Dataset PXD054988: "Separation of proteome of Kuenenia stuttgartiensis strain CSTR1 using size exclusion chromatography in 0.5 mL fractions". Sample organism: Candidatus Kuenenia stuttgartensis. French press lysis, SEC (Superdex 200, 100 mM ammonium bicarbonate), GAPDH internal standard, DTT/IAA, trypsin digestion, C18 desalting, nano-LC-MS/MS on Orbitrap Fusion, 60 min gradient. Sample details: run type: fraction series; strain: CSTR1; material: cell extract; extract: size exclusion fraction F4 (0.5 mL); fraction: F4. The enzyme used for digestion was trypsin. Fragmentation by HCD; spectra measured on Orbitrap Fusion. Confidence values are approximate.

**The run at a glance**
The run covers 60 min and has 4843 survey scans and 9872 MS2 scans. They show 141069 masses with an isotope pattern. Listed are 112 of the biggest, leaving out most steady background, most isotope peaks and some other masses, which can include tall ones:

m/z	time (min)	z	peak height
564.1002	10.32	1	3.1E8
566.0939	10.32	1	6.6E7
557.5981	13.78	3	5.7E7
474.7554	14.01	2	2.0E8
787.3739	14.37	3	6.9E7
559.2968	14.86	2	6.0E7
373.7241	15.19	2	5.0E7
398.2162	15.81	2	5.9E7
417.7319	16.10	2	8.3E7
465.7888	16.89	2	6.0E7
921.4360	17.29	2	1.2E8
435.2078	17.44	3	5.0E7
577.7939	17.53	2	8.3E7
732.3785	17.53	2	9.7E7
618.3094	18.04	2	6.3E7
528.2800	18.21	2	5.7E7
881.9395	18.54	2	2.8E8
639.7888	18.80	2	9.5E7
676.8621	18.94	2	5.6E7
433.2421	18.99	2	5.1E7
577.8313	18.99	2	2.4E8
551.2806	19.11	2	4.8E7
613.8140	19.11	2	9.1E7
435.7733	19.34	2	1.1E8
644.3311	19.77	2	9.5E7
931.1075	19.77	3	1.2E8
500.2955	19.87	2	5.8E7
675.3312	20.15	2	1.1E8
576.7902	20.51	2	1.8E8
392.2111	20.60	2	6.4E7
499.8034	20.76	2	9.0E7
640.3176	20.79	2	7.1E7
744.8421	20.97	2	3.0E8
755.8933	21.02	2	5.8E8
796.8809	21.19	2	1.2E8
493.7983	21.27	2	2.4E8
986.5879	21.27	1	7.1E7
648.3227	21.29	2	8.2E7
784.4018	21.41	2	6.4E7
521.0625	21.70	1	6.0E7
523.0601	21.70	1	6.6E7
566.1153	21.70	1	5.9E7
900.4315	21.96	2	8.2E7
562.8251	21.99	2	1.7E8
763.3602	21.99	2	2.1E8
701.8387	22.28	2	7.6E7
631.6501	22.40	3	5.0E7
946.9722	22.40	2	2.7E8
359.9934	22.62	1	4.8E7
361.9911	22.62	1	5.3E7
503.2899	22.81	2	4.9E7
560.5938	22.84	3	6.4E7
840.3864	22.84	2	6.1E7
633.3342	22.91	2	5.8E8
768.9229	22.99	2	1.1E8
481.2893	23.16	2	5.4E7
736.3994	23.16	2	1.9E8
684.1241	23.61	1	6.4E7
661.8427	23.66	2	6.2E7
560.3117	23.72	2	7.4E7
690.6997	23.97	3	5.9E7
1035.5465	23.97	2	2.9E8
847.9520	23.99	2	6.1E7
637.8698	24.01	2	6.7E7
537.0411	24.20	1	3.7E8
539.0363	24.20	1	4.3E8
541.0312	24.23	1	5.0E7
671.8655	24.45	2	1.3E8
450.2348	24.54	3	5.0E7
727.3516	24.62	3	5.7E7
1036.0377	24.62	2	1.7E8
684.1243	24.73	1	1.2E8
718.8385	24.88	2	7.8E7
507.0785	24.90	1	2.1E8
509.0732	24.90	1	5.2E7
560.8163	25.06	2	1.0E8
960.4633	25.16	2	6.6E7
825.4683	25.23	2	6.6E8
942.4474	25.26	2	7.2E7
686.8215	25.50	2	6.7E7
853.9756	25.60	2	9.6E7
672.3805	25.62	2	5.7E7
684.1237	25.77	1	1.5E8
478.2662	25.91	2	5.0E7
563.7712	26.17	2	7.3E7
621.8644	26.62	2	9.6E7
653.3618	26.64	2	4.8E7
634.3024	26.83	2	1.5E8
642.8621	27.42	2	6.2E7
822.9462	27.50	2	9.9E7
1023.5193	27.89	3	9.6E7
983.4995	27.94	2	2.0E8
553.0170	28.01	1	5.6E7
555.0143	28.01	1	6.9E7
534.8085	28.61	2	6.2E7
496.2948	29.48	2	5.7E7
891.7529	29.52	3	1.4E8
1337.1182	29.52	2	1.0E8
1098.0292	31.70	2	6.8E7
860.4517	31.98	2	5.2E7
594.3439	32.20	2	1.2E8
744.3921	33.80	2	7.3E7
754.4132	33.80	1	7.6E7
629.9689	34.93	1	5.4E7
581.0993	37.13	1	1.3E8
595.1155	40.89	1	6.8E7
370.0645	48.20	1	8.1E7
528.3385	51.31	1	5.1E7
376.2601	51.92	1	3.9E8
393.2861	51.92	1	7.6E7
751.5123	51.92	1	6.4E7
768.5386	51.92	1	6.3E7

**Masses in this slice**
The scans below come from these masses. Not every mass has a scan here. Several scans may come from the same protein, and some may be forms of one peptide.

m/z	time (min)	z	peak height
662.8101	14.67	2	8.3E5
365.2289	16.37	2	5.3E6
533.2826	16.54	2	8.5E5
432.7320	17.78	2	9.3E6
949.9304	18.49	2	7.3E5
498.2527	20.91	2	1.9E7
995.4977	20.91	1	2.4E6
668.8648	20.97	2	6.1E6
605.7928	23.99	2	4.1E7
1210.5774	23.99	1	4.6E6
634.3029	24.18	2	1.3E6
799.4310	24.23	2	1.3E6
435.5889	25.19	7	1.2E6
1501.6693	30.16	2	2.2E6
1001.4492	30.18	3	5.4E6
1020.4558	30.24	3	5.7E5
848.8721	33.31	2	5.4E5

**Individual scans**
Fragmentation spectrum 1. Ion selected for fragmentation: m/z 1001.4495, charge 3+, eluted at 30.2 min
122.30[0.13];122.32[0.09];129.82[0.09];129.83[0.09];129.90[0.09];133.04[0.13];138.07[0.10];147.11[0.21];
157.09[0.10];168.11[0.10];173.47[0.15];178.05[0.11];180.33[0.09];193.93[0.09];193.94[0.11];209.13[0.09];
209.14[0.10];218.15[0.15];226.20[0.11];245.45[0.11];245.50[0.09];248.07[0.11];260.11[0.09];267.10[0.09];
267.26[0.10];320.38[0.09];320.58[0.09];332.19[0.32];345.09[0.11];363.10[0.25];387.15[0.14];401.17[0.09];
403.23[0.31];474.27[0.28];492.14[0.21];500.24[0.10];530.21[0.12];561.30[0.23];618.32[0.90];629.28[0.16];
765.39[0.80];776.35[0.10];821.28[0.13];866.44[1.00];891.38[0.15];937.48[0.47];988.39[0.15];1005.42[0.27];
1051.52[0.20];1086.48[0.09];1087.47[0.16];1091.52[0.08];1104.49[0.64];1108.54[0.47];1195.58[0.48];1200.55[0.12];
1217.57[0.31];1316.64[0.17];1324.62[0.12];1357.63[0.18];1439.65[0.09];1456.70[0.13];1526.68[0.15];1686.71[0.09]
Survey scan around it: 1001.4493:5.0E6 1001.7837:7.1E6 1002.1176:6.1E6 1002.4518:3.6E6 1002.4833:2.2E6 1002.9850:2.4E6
Best hit: VGDDLEFDNVLVC(cam)SDESGNATFGSAANAK
Assignment confidence: 99%
Protein: Large ribosomal subunit protein bL21 (rplU, Q1PY03, Kuenenia stuttgartiensis)
Peaks accounted for: 866.44 is y9, 618.32 is y7, 765.39 is y8, 1104.49 is b10, 1195.58 is y13, 937.48 is y10, 1108.54 is y12, 332.19 is y3, 1217.57 is b11, 403.23 is y4, 474.27 is y5, 1005.42 is b9, 363.10 is internal C(cam)SD, 561.30 is y6, 492.14 is internal C(cam)SDE, 147.11 is y1, 1051.52 is y11, 1316.64 is b12, 629.28 is b6, 1087.47 is b10-NH3, 891.38 is b8, 1526.68 is y16, 218.15 is y2, 988.39 is b9-NH3, 387.15 is b4, 133.04 is Imm-C(cam), 1324.62 is y14, 1200.55 is b11-NH3, 248.07 is internal C(cam)S, 345.09 is internal C(cam)SD-H2O, 776.35 is b7, 500.24 is b5, 1086.48 is b10-H2O, 1439.65 is y15, 260.11 is internal VC(cam), 1686.71 is y17, 401.17 is internal GDDL, 1091.52 is y12-NH3

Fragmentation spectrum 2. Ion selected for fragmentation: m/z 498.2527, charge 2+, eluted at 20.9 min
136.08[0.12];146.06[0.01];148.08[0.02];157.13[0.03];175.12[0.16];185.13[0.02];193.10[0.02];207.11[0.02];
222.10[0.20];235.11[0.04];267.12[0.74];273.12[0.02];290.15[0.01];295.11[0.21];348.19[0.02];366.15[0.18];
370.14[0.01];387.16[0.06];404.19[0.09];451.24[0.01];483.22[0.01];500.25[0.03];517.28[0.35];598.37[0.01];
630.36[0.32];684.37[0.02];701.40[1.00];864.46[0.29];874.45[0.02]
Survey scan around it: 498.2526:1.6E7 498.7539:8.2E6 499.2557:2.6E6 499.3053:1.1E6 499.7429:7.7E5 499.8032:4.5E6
Best hit: MYAIINDR
Assignment confidence: 99%
Protein: Large ribosomal subunit protein bL21 (rplU, Q1PY03, Kuenenia stuttgartiensis)
Peaks accounted for: 701.40 is y6, 267.12 is a2, 517.28 is y4, 630.36 is y5, 864.46 is y7, 295.11 is b2, 366.15 is b3, 175.12 is y1, 136.08 is Imm-Y, 404.19 is y3, 387.16 is y3-NH3, 235.11 is internal YA, 157.13 is internal AI-CO, 500.25 is y4-NH3, 207.11 is internal YA-CO, 684.37 is y6-NH3, 348.19 is internal YAI, 273.12 is y2-NH3, 185.13 is internal AI, 290.15 is y2

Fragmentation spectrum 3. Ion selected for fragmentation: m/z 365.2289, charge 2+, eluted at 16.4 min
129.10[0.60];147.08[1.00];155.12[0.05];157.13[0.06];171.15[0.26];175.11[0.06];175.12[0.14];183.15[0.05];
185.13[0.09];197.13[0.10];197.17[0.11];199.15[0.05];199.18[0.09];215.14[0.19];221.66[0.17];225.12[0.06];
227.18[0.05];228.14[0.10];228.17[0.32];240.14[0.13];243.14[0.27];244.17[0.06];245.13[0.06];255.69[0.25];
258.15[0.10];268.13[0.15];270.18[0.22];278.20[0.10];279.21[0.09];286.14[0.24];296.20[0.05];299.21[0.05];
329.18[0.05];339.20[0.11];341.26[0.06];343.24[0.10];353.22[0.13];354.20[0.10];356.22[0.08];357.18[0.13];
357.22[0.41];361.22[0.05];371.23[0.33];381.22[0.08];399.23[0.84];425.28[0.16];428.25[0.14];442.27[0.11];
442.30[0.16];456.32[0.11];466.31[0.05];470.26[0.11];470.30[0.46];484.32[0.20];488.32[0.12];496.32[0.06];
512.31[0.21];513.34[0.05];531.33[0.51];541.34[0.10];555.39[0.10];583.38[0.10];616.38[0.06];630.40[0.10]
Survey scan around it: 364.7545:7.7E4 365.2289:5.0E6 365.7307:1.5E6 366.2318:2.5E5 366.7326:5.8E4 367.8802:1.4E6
Best hit: unidentified

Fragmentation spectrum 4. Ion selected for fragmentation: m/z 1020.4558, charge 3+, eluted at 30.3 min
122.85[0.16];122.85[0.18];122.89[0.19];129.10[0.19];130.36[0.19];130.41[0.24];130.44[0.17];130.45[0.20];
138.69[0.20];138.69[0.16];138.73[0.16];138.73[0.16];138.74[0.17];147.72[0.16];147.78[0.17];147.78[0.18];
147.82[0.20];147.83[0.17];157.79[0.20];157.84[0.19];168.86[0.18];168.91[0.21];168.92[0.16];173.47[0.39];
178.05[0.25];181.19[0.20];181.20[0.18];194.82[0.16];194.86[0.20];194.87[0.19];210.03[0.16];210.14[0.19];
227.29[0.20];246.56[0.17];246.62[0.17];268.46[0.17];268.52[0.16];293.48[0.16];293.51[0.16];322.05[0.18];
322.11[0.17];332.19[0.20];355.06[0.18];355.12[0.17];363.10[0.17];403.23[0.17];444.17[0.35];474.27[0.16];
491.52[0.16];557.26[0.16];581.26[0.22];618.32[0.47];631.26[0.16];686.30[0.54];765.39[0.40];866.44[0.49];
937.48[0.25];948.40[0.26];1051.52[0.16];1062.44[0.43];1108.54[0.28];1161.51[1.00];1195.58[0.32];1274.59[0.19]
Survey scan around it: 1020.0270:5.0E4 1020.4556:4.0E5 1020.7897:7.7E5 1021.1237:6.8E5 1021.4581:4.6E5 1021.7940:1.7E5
Compared with scan 1, this peptide measures about 57.02 Da heavier. The peaks in common include scan 1's y5, y7, y8, y9, y10, y11, y12 and y13. Shifted by that mass: scan 1's b4 to 444.17, b5 to 557.26, b6 to 686.30, b8 to 948.40, b9 to 1062.44.
Best hit: (cam)-VGDDLEFDNVLVC(cam)SDESGNATFGSAANAK
Assignment confidence: 70%
Next best: something else - 30%
Protein: Large ribosomal subunit protein bL21 (rplU, Q1PY03, Kuenenia stuttgartiensis), if the peptide is right
Peaks accounted for: 1161.51 is b10, 686.30 is b6, 866.44 is y9, 618.32 is y7, 1062.44 is b9, 765.39 is y8, 444.17 is b4, 1195.58 is y13, 1108.54 is y12, 948.40 is b8, 937.48 is y10, 332.19 is y3, 129.10 is a1, 1274.59 is b11, 363.10 is internal C(cam)SD, 403.23 is y4, 1051.52 is y11, 474.27 is y5, 557.26 is b5

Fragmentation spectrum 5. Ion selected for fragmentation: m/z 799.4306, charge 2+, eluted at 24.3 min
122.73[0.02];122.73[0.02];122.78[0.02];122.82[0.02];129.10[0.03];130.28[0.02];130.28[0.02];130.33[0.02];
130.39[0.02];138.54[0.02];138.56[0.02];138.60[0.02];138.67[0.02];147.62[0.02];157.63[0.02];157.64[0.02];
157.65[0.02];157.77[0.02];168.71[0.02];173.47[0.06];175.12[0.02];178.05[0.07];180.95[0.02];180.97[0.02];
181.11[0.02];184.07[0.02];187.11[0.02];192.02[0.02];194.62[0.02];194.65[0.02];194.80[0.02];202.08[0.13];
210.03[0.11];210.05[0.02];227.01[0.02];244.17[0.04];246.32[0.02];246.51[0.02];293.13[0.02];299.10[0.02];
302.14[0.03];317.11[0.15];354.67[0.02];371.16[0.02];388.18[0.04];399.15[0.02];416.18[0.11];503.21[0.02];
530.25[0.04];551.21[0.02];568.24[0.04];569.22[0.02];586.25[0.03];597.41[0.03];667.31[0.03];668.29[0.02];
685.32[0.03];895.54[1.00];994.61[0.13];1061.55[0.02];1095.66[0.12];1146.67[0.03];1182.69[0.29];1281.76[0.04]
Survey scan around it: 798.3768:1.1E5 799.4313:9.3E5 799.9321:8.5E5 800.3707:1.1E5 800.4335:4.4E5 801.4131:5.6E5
Best hit: NSDVSTVPSNPLVIR
Assignment confidence: 99%
Protein: Transport permease protein (wzm, Q1Q6Z6, Kuenenia stuttgartiensis)
Peaks accounted for: 895.54 is y8, 1182.69 is y11, 317.11 is b3, 994.61 is y9, 202.08 is b2, 1095.66 is y10, 416.18 is b4, 1281.76 is y12, 388.18 is a4, 685.32 is b7-H2O, 597.41 is y5, 586.25 is b6-H2O, 302.14 is internal SDV, 175.12 is y1, 299.10 is b3-H2O, 184.07 is b2-H2O, 187.11 is internal VS, 399.15 is b4-NH3, 503.21 is b5

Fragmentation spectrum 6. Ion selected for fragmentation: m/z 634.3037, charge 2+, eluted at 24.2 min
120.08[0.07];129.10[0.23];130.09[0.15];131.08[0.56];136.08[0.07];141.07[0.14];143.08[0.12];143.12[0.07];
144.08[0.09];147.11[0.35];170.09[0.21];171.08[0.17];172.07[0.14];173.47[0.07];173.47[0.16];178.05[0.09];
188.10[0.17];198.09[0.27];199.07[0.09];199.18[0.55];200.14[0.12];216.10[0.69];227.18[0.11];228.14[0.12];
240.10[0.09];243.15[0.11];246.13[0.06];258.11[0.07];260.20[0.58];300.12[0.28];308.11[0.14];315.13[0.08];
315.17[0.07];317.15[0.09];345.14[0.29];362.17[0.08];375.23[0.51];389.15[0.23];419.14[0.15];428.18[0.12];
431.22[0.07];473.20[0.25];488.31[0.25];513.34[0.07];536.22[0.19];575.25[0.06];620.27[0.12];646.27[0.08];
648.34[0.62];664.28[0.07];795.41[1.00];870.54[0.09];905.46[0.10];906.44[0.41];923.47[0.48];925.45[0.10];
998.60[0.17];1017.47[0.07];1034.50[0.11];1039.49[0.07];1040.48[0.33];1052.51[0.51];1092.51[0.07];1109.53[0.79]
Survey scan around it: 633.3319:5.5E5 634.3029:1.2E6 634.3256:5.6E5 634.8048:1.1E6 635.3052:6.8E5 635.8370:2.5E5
Best hit: (cam)-TGEQFC(cam)IDLK
Assignment confidence: 80%
Next best: something else - 20%
Protein: Large ribosomal subunit protein bL21 (rplU, Q1PY03, Kuenenia stuttgartiensis), if the peptide is right
Peaks accounted for: 795.41 is y6, 1109.53 is y9, 216.10 is b2, 648.34 is y5, 260.20 is y2, 131.08 is a1, 375.23 is y3, 1052.51 is y8, 923.47 is y7, 906.44 is y7-NH3, 147.11 is y1, 345.14 is b3, 198.09 is b2-H2O, 473.20 is b4, 488.31 is y4, 389.15 is internal C(cam)ID, 129.10 is y1-H2O, 536.22 is internal FC(cam)ID, 188.10 is a2, 130.09 is y1-NH3, 308.11 is internal FC(cam), 620.27 is b5, 1034.50 is y8-H2O, 905.46 is y7-H2O, 317.15 is a3, 240.10 is internal EQ-H2O, 315.13 is internal GEQ, 120.08 is Imm-F, 258.11 is internal EQ, 1092.51 is y9-NH3

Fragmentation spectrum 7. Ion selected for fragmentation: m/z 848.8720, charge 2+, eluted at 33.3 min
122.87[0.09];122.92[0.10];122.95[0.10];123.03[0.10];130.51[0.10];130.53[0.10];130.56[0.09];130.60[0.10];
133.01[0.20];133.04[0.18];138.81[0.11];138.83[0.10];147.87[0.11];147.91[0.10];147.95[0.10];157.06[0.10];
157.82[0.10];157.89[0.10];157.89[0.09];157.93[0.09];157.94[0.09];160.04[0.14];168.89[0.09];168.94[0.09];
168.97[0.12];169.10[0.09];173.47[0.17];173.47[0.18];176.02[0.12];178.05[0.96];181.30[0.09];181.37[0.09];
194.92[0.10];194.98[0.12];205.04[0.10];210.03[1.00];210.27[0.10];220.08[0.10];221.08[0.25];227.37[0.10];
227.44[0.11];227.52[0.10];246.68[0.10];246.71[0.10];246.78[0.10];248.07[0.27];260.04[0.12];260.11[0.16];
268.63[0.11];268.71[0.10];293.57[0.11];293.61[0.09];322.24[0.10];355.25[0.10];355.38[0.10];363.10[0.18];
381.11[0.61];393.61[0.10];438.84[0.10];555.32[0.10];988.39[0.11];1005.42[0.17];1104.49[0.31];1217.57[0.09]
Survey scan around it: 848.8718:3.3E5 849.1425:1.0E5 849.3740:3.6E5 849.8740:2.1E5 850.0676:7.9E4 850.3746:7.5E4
Compared with scan 1, the neutral mass is about 1305.60 Da lighter. Shared peaks include scan 1's b9, b10 and b11. Moved by the same mass: scan 1's y16 to 221.08 (y2 here), y17 to 381.11 (y3 here).
Best hit: VGDDLEFDNVLVC(cam)SD
Assignment confidence: 90%
Protein: Large ribosomal subunit protein bL21 (rplU, Q1PY03, Kuenenia stuttgartiensis)
Peaks accounted for: 381.11 is y3, 1104.49 is b10, 221.08 is y2, 363.10 is y3-H2O, 133.04 is Imm-C(cam), 1005.42 is b9, 988.39 is b9-NH3, 1217.57 is b11

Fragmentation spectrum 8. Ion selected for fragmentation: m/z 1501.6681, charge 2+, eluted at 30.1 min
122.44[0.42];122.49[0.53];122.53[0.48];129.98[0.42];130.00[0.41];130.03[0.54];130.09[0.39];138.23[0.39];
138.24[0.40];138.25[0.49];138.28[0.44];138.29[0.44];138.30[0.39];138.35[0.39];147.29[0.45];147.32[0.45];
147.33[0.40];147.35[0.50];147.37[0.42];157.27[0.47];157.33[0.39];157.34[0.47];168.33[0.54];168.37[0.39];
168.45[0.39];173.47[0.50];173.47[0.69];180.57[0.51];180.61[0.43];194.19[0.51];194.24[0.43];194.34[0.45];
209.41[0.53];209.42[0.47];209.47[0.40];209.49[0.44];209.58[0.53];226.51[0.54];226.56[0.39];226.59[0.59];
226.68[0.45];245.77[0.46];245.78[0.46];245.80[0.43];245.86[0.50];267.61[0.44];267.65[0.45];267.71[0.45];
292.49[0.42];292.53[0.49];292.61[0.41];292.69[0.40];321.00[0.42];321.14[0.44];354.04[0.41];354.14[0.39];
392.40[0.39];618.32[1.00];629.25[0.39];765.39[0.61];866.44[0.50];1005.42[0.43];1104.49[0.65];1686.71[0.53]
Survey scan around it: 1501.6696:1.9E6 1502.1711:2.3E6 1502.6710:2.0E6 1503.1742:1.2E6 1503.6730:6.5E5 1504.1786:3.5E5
The same neutral mass as scan 1, at another charge and at about the same time. Recurring here: that scan's b9, b10, y7, y8, y9 and y17.
Best hit: VGDDLEFDNVLVC(cam)SDESGNATFGSAANAK
Assignment confidence: 60%
Next best: something else - 40%
Protein: Large ribosomal subunit protein bL21 (rplU, Q1PY03, Kuenenia stuttgartiensis), if the peptide is right
Peaks accounted for: 618.32 is y7, 1104.49 is b10, 765.39 is y8, 1686.71 is y17, 866.44 is y9, 1005.42 is b9

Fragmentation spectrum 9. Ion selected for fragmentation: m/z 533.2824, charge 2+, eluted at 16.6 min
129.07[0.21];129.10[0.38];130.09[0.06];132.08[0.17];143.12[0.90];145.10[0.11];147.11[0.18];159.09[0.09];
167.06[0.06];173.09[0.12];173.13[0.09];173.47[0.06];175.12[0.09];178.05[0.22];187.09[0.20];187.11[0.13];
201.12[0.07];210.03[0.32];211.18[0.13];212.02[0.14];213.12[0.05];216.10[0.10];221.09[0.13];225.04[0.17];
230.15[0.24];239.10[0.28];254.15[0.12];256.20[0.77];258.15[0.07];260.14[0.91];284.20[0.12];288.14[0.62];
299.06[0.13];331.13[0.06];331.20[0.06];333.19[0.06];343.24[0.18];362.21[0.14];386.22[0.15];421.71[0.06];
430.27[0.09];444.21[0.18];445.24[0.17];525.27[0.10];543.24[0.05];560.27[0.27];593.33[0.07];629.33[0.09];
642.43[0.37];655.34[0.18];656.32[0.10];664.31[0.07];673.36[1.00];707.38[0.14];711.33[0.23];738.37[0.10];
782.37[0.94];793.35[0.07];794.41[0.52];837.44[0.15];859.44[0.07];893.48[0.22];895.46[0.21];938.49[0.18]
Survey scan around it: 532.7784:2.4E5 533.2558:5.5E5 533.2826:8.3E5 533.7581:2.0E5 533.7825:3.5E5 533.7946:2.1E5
Best hit: ATVSNYSPVK
Assignment confidence: 90%
Protein: Putative membrane protein (KsCSTR_09510, Q1PYZ3, Kuenenia stuttgartiensis)
Peaks accounted for: 794.41 is y7, 129.10 is y1-H2O, 893.48 is y8, 343.24 is y3, 147.11 is y1, 707.38 is y6, 254.15 is b3-H2O, 173.09 is b2, 145.10 is a2, 430.27 is y4, 593.33 is y5, 130.09 is y1-NH3

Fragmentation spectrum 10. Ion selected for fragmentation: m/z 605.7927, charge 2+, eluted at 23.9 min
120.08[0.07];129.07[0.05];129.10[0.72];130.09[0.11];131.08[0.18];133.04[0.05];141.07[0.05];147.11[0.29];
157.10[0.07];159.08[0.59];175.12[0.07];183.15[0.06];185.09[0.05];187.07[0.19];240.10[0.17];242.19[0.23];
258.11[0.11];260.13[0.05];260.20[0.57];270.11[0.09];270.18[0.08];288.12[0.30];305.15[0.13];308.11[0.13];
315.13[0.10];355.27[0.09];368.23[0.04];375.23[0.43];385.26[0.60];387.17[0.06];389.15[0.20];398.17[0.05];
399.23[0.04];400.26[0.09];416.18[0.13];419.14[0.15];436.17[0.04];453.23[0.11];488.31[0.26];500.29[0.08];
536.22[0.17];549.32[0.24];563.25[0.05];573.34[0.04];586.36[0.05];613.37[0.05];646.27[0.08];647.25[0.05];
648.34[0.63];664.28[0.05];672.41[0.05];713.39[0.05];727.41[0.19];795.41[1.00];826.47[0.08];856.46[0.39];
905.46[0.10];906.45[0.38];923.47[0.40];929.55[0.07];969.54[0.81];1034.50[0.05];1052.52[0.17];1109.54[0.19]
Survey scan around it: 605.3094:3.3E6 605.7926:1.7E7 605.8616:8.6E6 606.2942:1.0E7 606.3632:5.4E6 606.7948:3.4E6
Best hit: TGEQFC(cam)IDLK
Assignment confidence: 99%
Protein: Large ribosomal subunit protein bL21 (rplU, Q1PY03, Kuenenia stuttgartiensis)
Peaks accounted for: 795.41 is y6, 129.10 is y1-H2O, 648.34 is y5, 159.08 is b2, 260.20 is y2, 375.23 is y3, 923.47 is y7, 906.45 is y7-NH3, 288.12 is b3, 147.11 is y1, 488.31 is y4, 242.19 is y2-H2O, 389.15 is internal C(cam)ID, 1109.54 is y9, 187.07 is internal GE, 131.08 is a2, 536.22 is internal FC(cam)ID, 1052.52 is y8, 240.10 is internal EQ-H2O, 416.18 is b4, 308.11 is internal FC(cam), 258.11 is internal EQ, 130.09 is y1-NH3, 453.23 is y7-H2O^2+, 905.46 is y7-H2O, 315.13 is internal GEQ, 270.11 is b3-H2O, 120.08 is Imm-F, 141.07 is b2-H2O, 1034.50 is y8-H2O, 563.25 is b5, 260.13 is a3, 133.04 is Imm-C(cam), 398.17 is b4-H2O, 436.17 is internal QFC(cam)

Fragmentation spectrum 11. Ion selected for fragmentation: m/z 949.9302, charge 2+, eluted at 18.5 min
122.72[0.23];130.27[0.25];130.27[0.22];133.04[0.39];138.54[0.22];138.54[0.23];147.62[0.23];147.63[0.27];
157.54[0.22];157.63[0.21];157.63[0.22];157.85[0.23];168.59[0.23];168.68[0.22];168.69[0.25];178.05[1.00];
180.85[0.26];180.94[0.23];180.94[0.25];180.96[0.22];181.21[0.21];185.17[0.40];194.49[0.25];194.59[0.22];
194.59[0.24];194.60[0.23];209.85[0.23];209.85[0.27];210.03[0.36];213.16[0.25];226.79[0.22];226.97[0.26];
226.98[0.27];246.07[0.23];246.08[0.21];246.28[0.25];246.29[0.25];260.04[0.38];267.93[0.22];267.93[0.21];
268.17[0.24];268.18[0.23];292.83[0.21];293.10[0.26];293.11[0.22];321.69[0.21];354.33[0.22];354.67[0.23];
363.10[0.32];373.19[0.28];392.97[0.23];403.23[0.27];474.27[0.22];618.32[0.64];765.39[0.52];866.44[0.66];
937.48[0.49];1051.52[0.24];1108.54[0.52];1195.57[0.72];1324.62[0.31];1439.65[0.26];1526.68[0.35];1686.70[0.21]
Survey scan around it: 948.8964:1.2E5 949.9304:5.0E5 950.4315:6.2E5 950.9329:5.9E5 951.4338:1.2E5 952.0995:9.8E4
Against scan 1, this peptide measures about 1103.48 Da lighter. The peaks in common include that scan's y10, y11, y12, y13, y14, y15, y16 and y17. Moved by the same mass: scan 1's b12 to 213.16 (b2 here).
Best hit: LVC(cam)SDESGNATFGSAANAK
Assignment confidence: 99%
Protein: Large ribosomal subunit protein bL21 (rplU, Q1PY03, Kuenenia stuttgartiensis)
Peaks accounted for: 1195.57 is y13, 866.44 is y9, 618.32 is y7, 765.39 is y8, 1108.54 is y12, 937.48 is y10, 185.17 is a2, 133.04 is Imm-C(cam), 1526.68 is y16, 363.10 is internal C(cam)SD, 1324.62 is y14, 373.19 is b3, 403.23 is y4, 1439.65 is y15, 213.16 is b2, 1051.52 is y11, 474.27 is y5, 1686.70 is y17

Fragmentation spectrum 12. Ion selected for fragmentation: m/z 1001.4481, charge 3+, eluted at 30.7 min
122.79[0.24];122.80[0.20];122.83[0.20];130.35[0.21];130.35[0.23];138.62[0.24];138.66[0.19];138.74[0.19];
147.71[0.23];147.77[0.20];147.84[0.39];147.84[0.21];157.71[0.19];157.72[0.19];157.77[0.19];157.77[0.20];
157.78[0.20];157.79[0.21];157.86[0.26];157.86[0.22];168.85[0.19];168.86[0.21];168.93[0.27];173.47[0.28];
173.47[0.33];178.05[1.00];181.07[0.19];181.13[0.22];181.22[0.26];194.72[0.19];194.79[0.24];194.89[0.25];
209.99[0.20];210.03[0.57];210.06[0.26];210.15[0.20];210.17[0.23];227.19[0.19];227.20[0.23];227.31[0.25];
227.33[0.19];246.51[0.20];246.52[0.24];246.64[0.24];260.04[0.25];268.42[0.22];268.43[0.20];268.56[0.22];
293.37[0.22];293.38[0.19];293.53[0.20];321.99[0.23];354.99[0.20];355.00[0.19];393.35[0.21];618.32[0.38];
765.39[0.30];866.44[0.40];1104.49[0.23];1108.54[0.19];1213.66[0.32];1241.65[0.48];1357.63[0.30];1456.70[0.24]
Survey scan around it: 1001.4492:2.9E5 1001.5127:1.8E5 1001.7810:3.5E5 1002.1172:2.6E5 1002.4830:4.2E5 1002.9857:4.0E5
Same precursor as scan 1. Shared peaks include scan 1's b10, y7, y8, y9 and y12.
Best hit: VGDDLEFDNVLVC(cam)SDESGNATFGSAANAK
Assignment confidence: 60%
Next best: something else - 40%
Protein: Large ribosomal subunit protein bL21 (rplU, Q1PY03, Kuenenia stuttgartiensis), if the peptide is right
Peaks accounted for: 866.44 is y9, 618.32 is y7, 765.39 is y8, 1104.49 is b10, 1108.54 is y12

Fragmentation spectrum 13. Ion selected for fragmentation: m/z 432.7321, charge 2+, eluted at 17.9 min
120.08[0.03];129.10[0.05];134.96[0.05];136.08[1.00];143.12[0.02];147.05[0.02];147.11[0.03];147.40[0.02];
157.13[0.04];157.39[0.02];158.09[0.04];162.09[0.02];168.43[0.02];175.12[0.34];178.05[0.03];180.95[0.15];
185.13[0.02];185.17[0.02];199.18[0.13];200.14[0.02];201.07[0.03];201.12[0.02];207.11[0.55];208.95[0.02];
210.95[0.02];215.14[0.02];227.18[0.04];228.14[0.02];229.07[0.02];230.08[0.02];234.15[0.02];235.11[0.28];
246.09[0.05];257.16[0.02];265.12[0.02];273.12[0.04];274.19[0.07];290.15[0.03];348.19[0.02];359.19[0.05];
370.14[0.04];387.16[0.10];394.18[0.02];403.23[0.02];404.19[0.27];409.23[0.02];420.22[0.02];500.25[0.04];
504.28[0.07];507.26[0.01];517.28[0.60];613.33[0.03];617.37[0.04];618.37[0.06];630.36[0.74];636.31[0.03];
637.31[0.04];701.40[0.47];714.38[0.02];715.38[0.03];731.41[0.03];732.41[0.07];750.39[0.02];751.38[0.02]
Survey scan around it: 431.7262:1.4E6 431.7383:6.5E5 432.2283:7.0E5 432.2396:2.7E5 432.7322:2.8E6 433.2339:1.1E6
Compared with scan 2, this peptide measures about 131.04 Da lighter. The peaks in common include scan 2's y1, y2, y3, y4, y5 and y6. Shifted by that mass: scan 2's b3 to 235.11 (b2 here).
Best hit: YAIINDR
Assignment confidence: 99%
Protein: Large ribosomal subunit protein bL21 (rplU, Q1PY03, Kuenenia stuttgartiensis)
Peaks accounted for: 136.08 is Imm-Y, 630.36 is y5, 517.28 is y4, 207.11 is a2, 701.40 is y6, 175.12 is y1, 235.11 is b2, 404.19 is y3, 199.18 is internal II-CO, 387.16 is y3-NH3, 500.25 is y4-NH3, 158.09 is y1-NH3, 157.13 is internal AI-CO, 273.12 is y2-NH3, 227.18 is internal II, 290.15 is y2, 613.33 is y5-NH3, 230.08 is internal ND, 185.13 is internal AI, 228.14 is internal IN, 348.19 is b3, 200.14 is internal IN-CO

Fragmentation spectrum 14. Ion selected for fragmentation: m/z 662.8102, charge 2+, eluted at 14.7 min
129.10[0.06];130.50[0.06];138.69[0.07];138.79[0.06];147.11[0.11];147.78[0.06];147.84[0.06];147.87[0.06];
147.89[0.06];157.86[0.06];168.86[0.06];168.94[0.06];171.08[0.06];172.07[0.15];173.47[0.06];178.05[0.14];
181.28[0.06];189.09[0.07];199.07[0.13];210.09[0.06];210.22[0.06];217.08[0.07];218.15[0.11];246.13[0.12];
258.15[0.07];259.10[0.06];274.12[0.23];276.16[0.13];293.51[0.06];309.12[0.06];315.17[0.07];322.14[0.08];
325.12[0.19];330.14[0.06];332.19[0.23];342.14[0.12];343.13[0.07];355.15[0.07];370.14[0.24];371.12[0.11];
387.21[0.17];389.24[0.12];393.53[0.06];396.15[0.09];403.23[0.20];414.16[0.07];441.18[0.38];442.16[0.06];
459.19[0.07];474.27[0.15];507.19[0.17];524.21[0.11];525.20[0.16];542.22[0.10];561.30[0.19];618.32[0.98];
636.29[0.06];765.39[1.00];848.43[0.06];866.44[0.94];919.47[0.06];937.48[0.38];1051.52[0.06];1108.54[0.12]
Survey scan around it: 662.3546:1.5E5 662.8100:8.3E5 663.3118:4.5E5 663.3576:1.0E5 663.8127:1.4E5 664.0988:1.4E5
Relative to scan 11, the neutral mass is about 574.24 Da lighter. Recurring here: that scan's y4, y5, y7, y8, y9, y10, y11 and y12.
Best hit: ESGNATFGSAANAK
Assignment confidence: 99%
Protein: Large ribosomal subunit protein bL21 (rplU, Q1PY03, Kuenenia stuttgartiensis)
Peaks accounted for: 765.39 is y8, 618.32 is y7, 866.44 is y9, 937.48 is y10, 441.18 is b5-H2O, 370.14 is b4-H2O, 332.19 is y3, 403.23 is y4, 561.30 is y6, 474.27 is y5, 172.07 is internal GN, 199.07 is b2-H2O, 1108.54 is y12, 371.12 is b4-NH3, 147.11 is y1, 218.15 is y2, 542.22 is b6-H2O, 315.17 is y3-NH3, 459.19 is b5, 217.08 is b2, 189.09 is a2, 259.10 is internal SGN, 848.43 is y9-H2O, 919.47 is y10-H2O, 1051.52 is y11, 129.10 is y1-H2O, 442.16 is b5-NH3, 330.14 is internal SGNA

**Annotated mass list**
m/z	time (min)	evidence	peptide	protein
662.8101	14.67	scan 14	ESGNATFGSAANAK	rplU
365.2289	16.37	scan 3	unknown	-
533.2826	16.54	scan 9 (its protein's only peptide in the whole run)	ATVSNYSPVK	Putative membrane protein (Q1PYZ3) (rests on one peptide)
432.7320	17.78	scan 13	YAIINDR	rplU
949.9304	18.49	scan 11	LVC(cam)SDESGNATFGSAANAK	rplU
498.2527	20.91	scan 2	MYAIINDR	rplU
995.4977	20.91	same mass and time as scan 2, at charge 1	MYAIINDR	rplU
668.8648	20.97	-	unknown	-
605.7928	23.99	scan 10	TGEQFC(cam)IDLK	rplU
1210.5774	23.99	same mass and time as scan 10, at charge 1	TGEQFC(cam)IDLK	rplU
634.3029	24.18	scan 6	(cam)-TGEQFC(cam)IDLK (uncertain)	rplU, if the peptide is right
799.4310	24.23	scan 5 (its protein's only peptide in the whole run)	NSDVSTVPSNPLVIR	wzm (rests on one peptide)
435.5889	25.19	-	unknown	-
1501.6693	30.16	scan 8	VGDDLEFDNVLVC(cam)SDESGNATFGSAANAK (uncertain)	rplU, if the peptide is right
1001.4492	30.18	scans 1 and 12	VGDDLEFDNVLVC(cam)SDESGNATFGSAANAK	rplU
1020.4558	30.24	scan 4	(cam)-VGDDLEFDNVLVC(cam)SDESGNATFGSAANAK (uncertain)	rplU, if the peptide is right
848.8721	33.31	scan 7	VGDDLEFDNVLVC(cam)SD	rplU

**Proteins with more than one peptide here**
- Scans 1, 2, 7, 10, 11, 13 and 14: 7 peptides of Large ribosomal subunit protein bL21 (rplU, Q1PY03, Kuenenia stuttgartiensis). These scans cover residues 1-8, 16-25 and 30-58 of its 104 residues. Scans 4, 6, 8 and 12 may belong here too.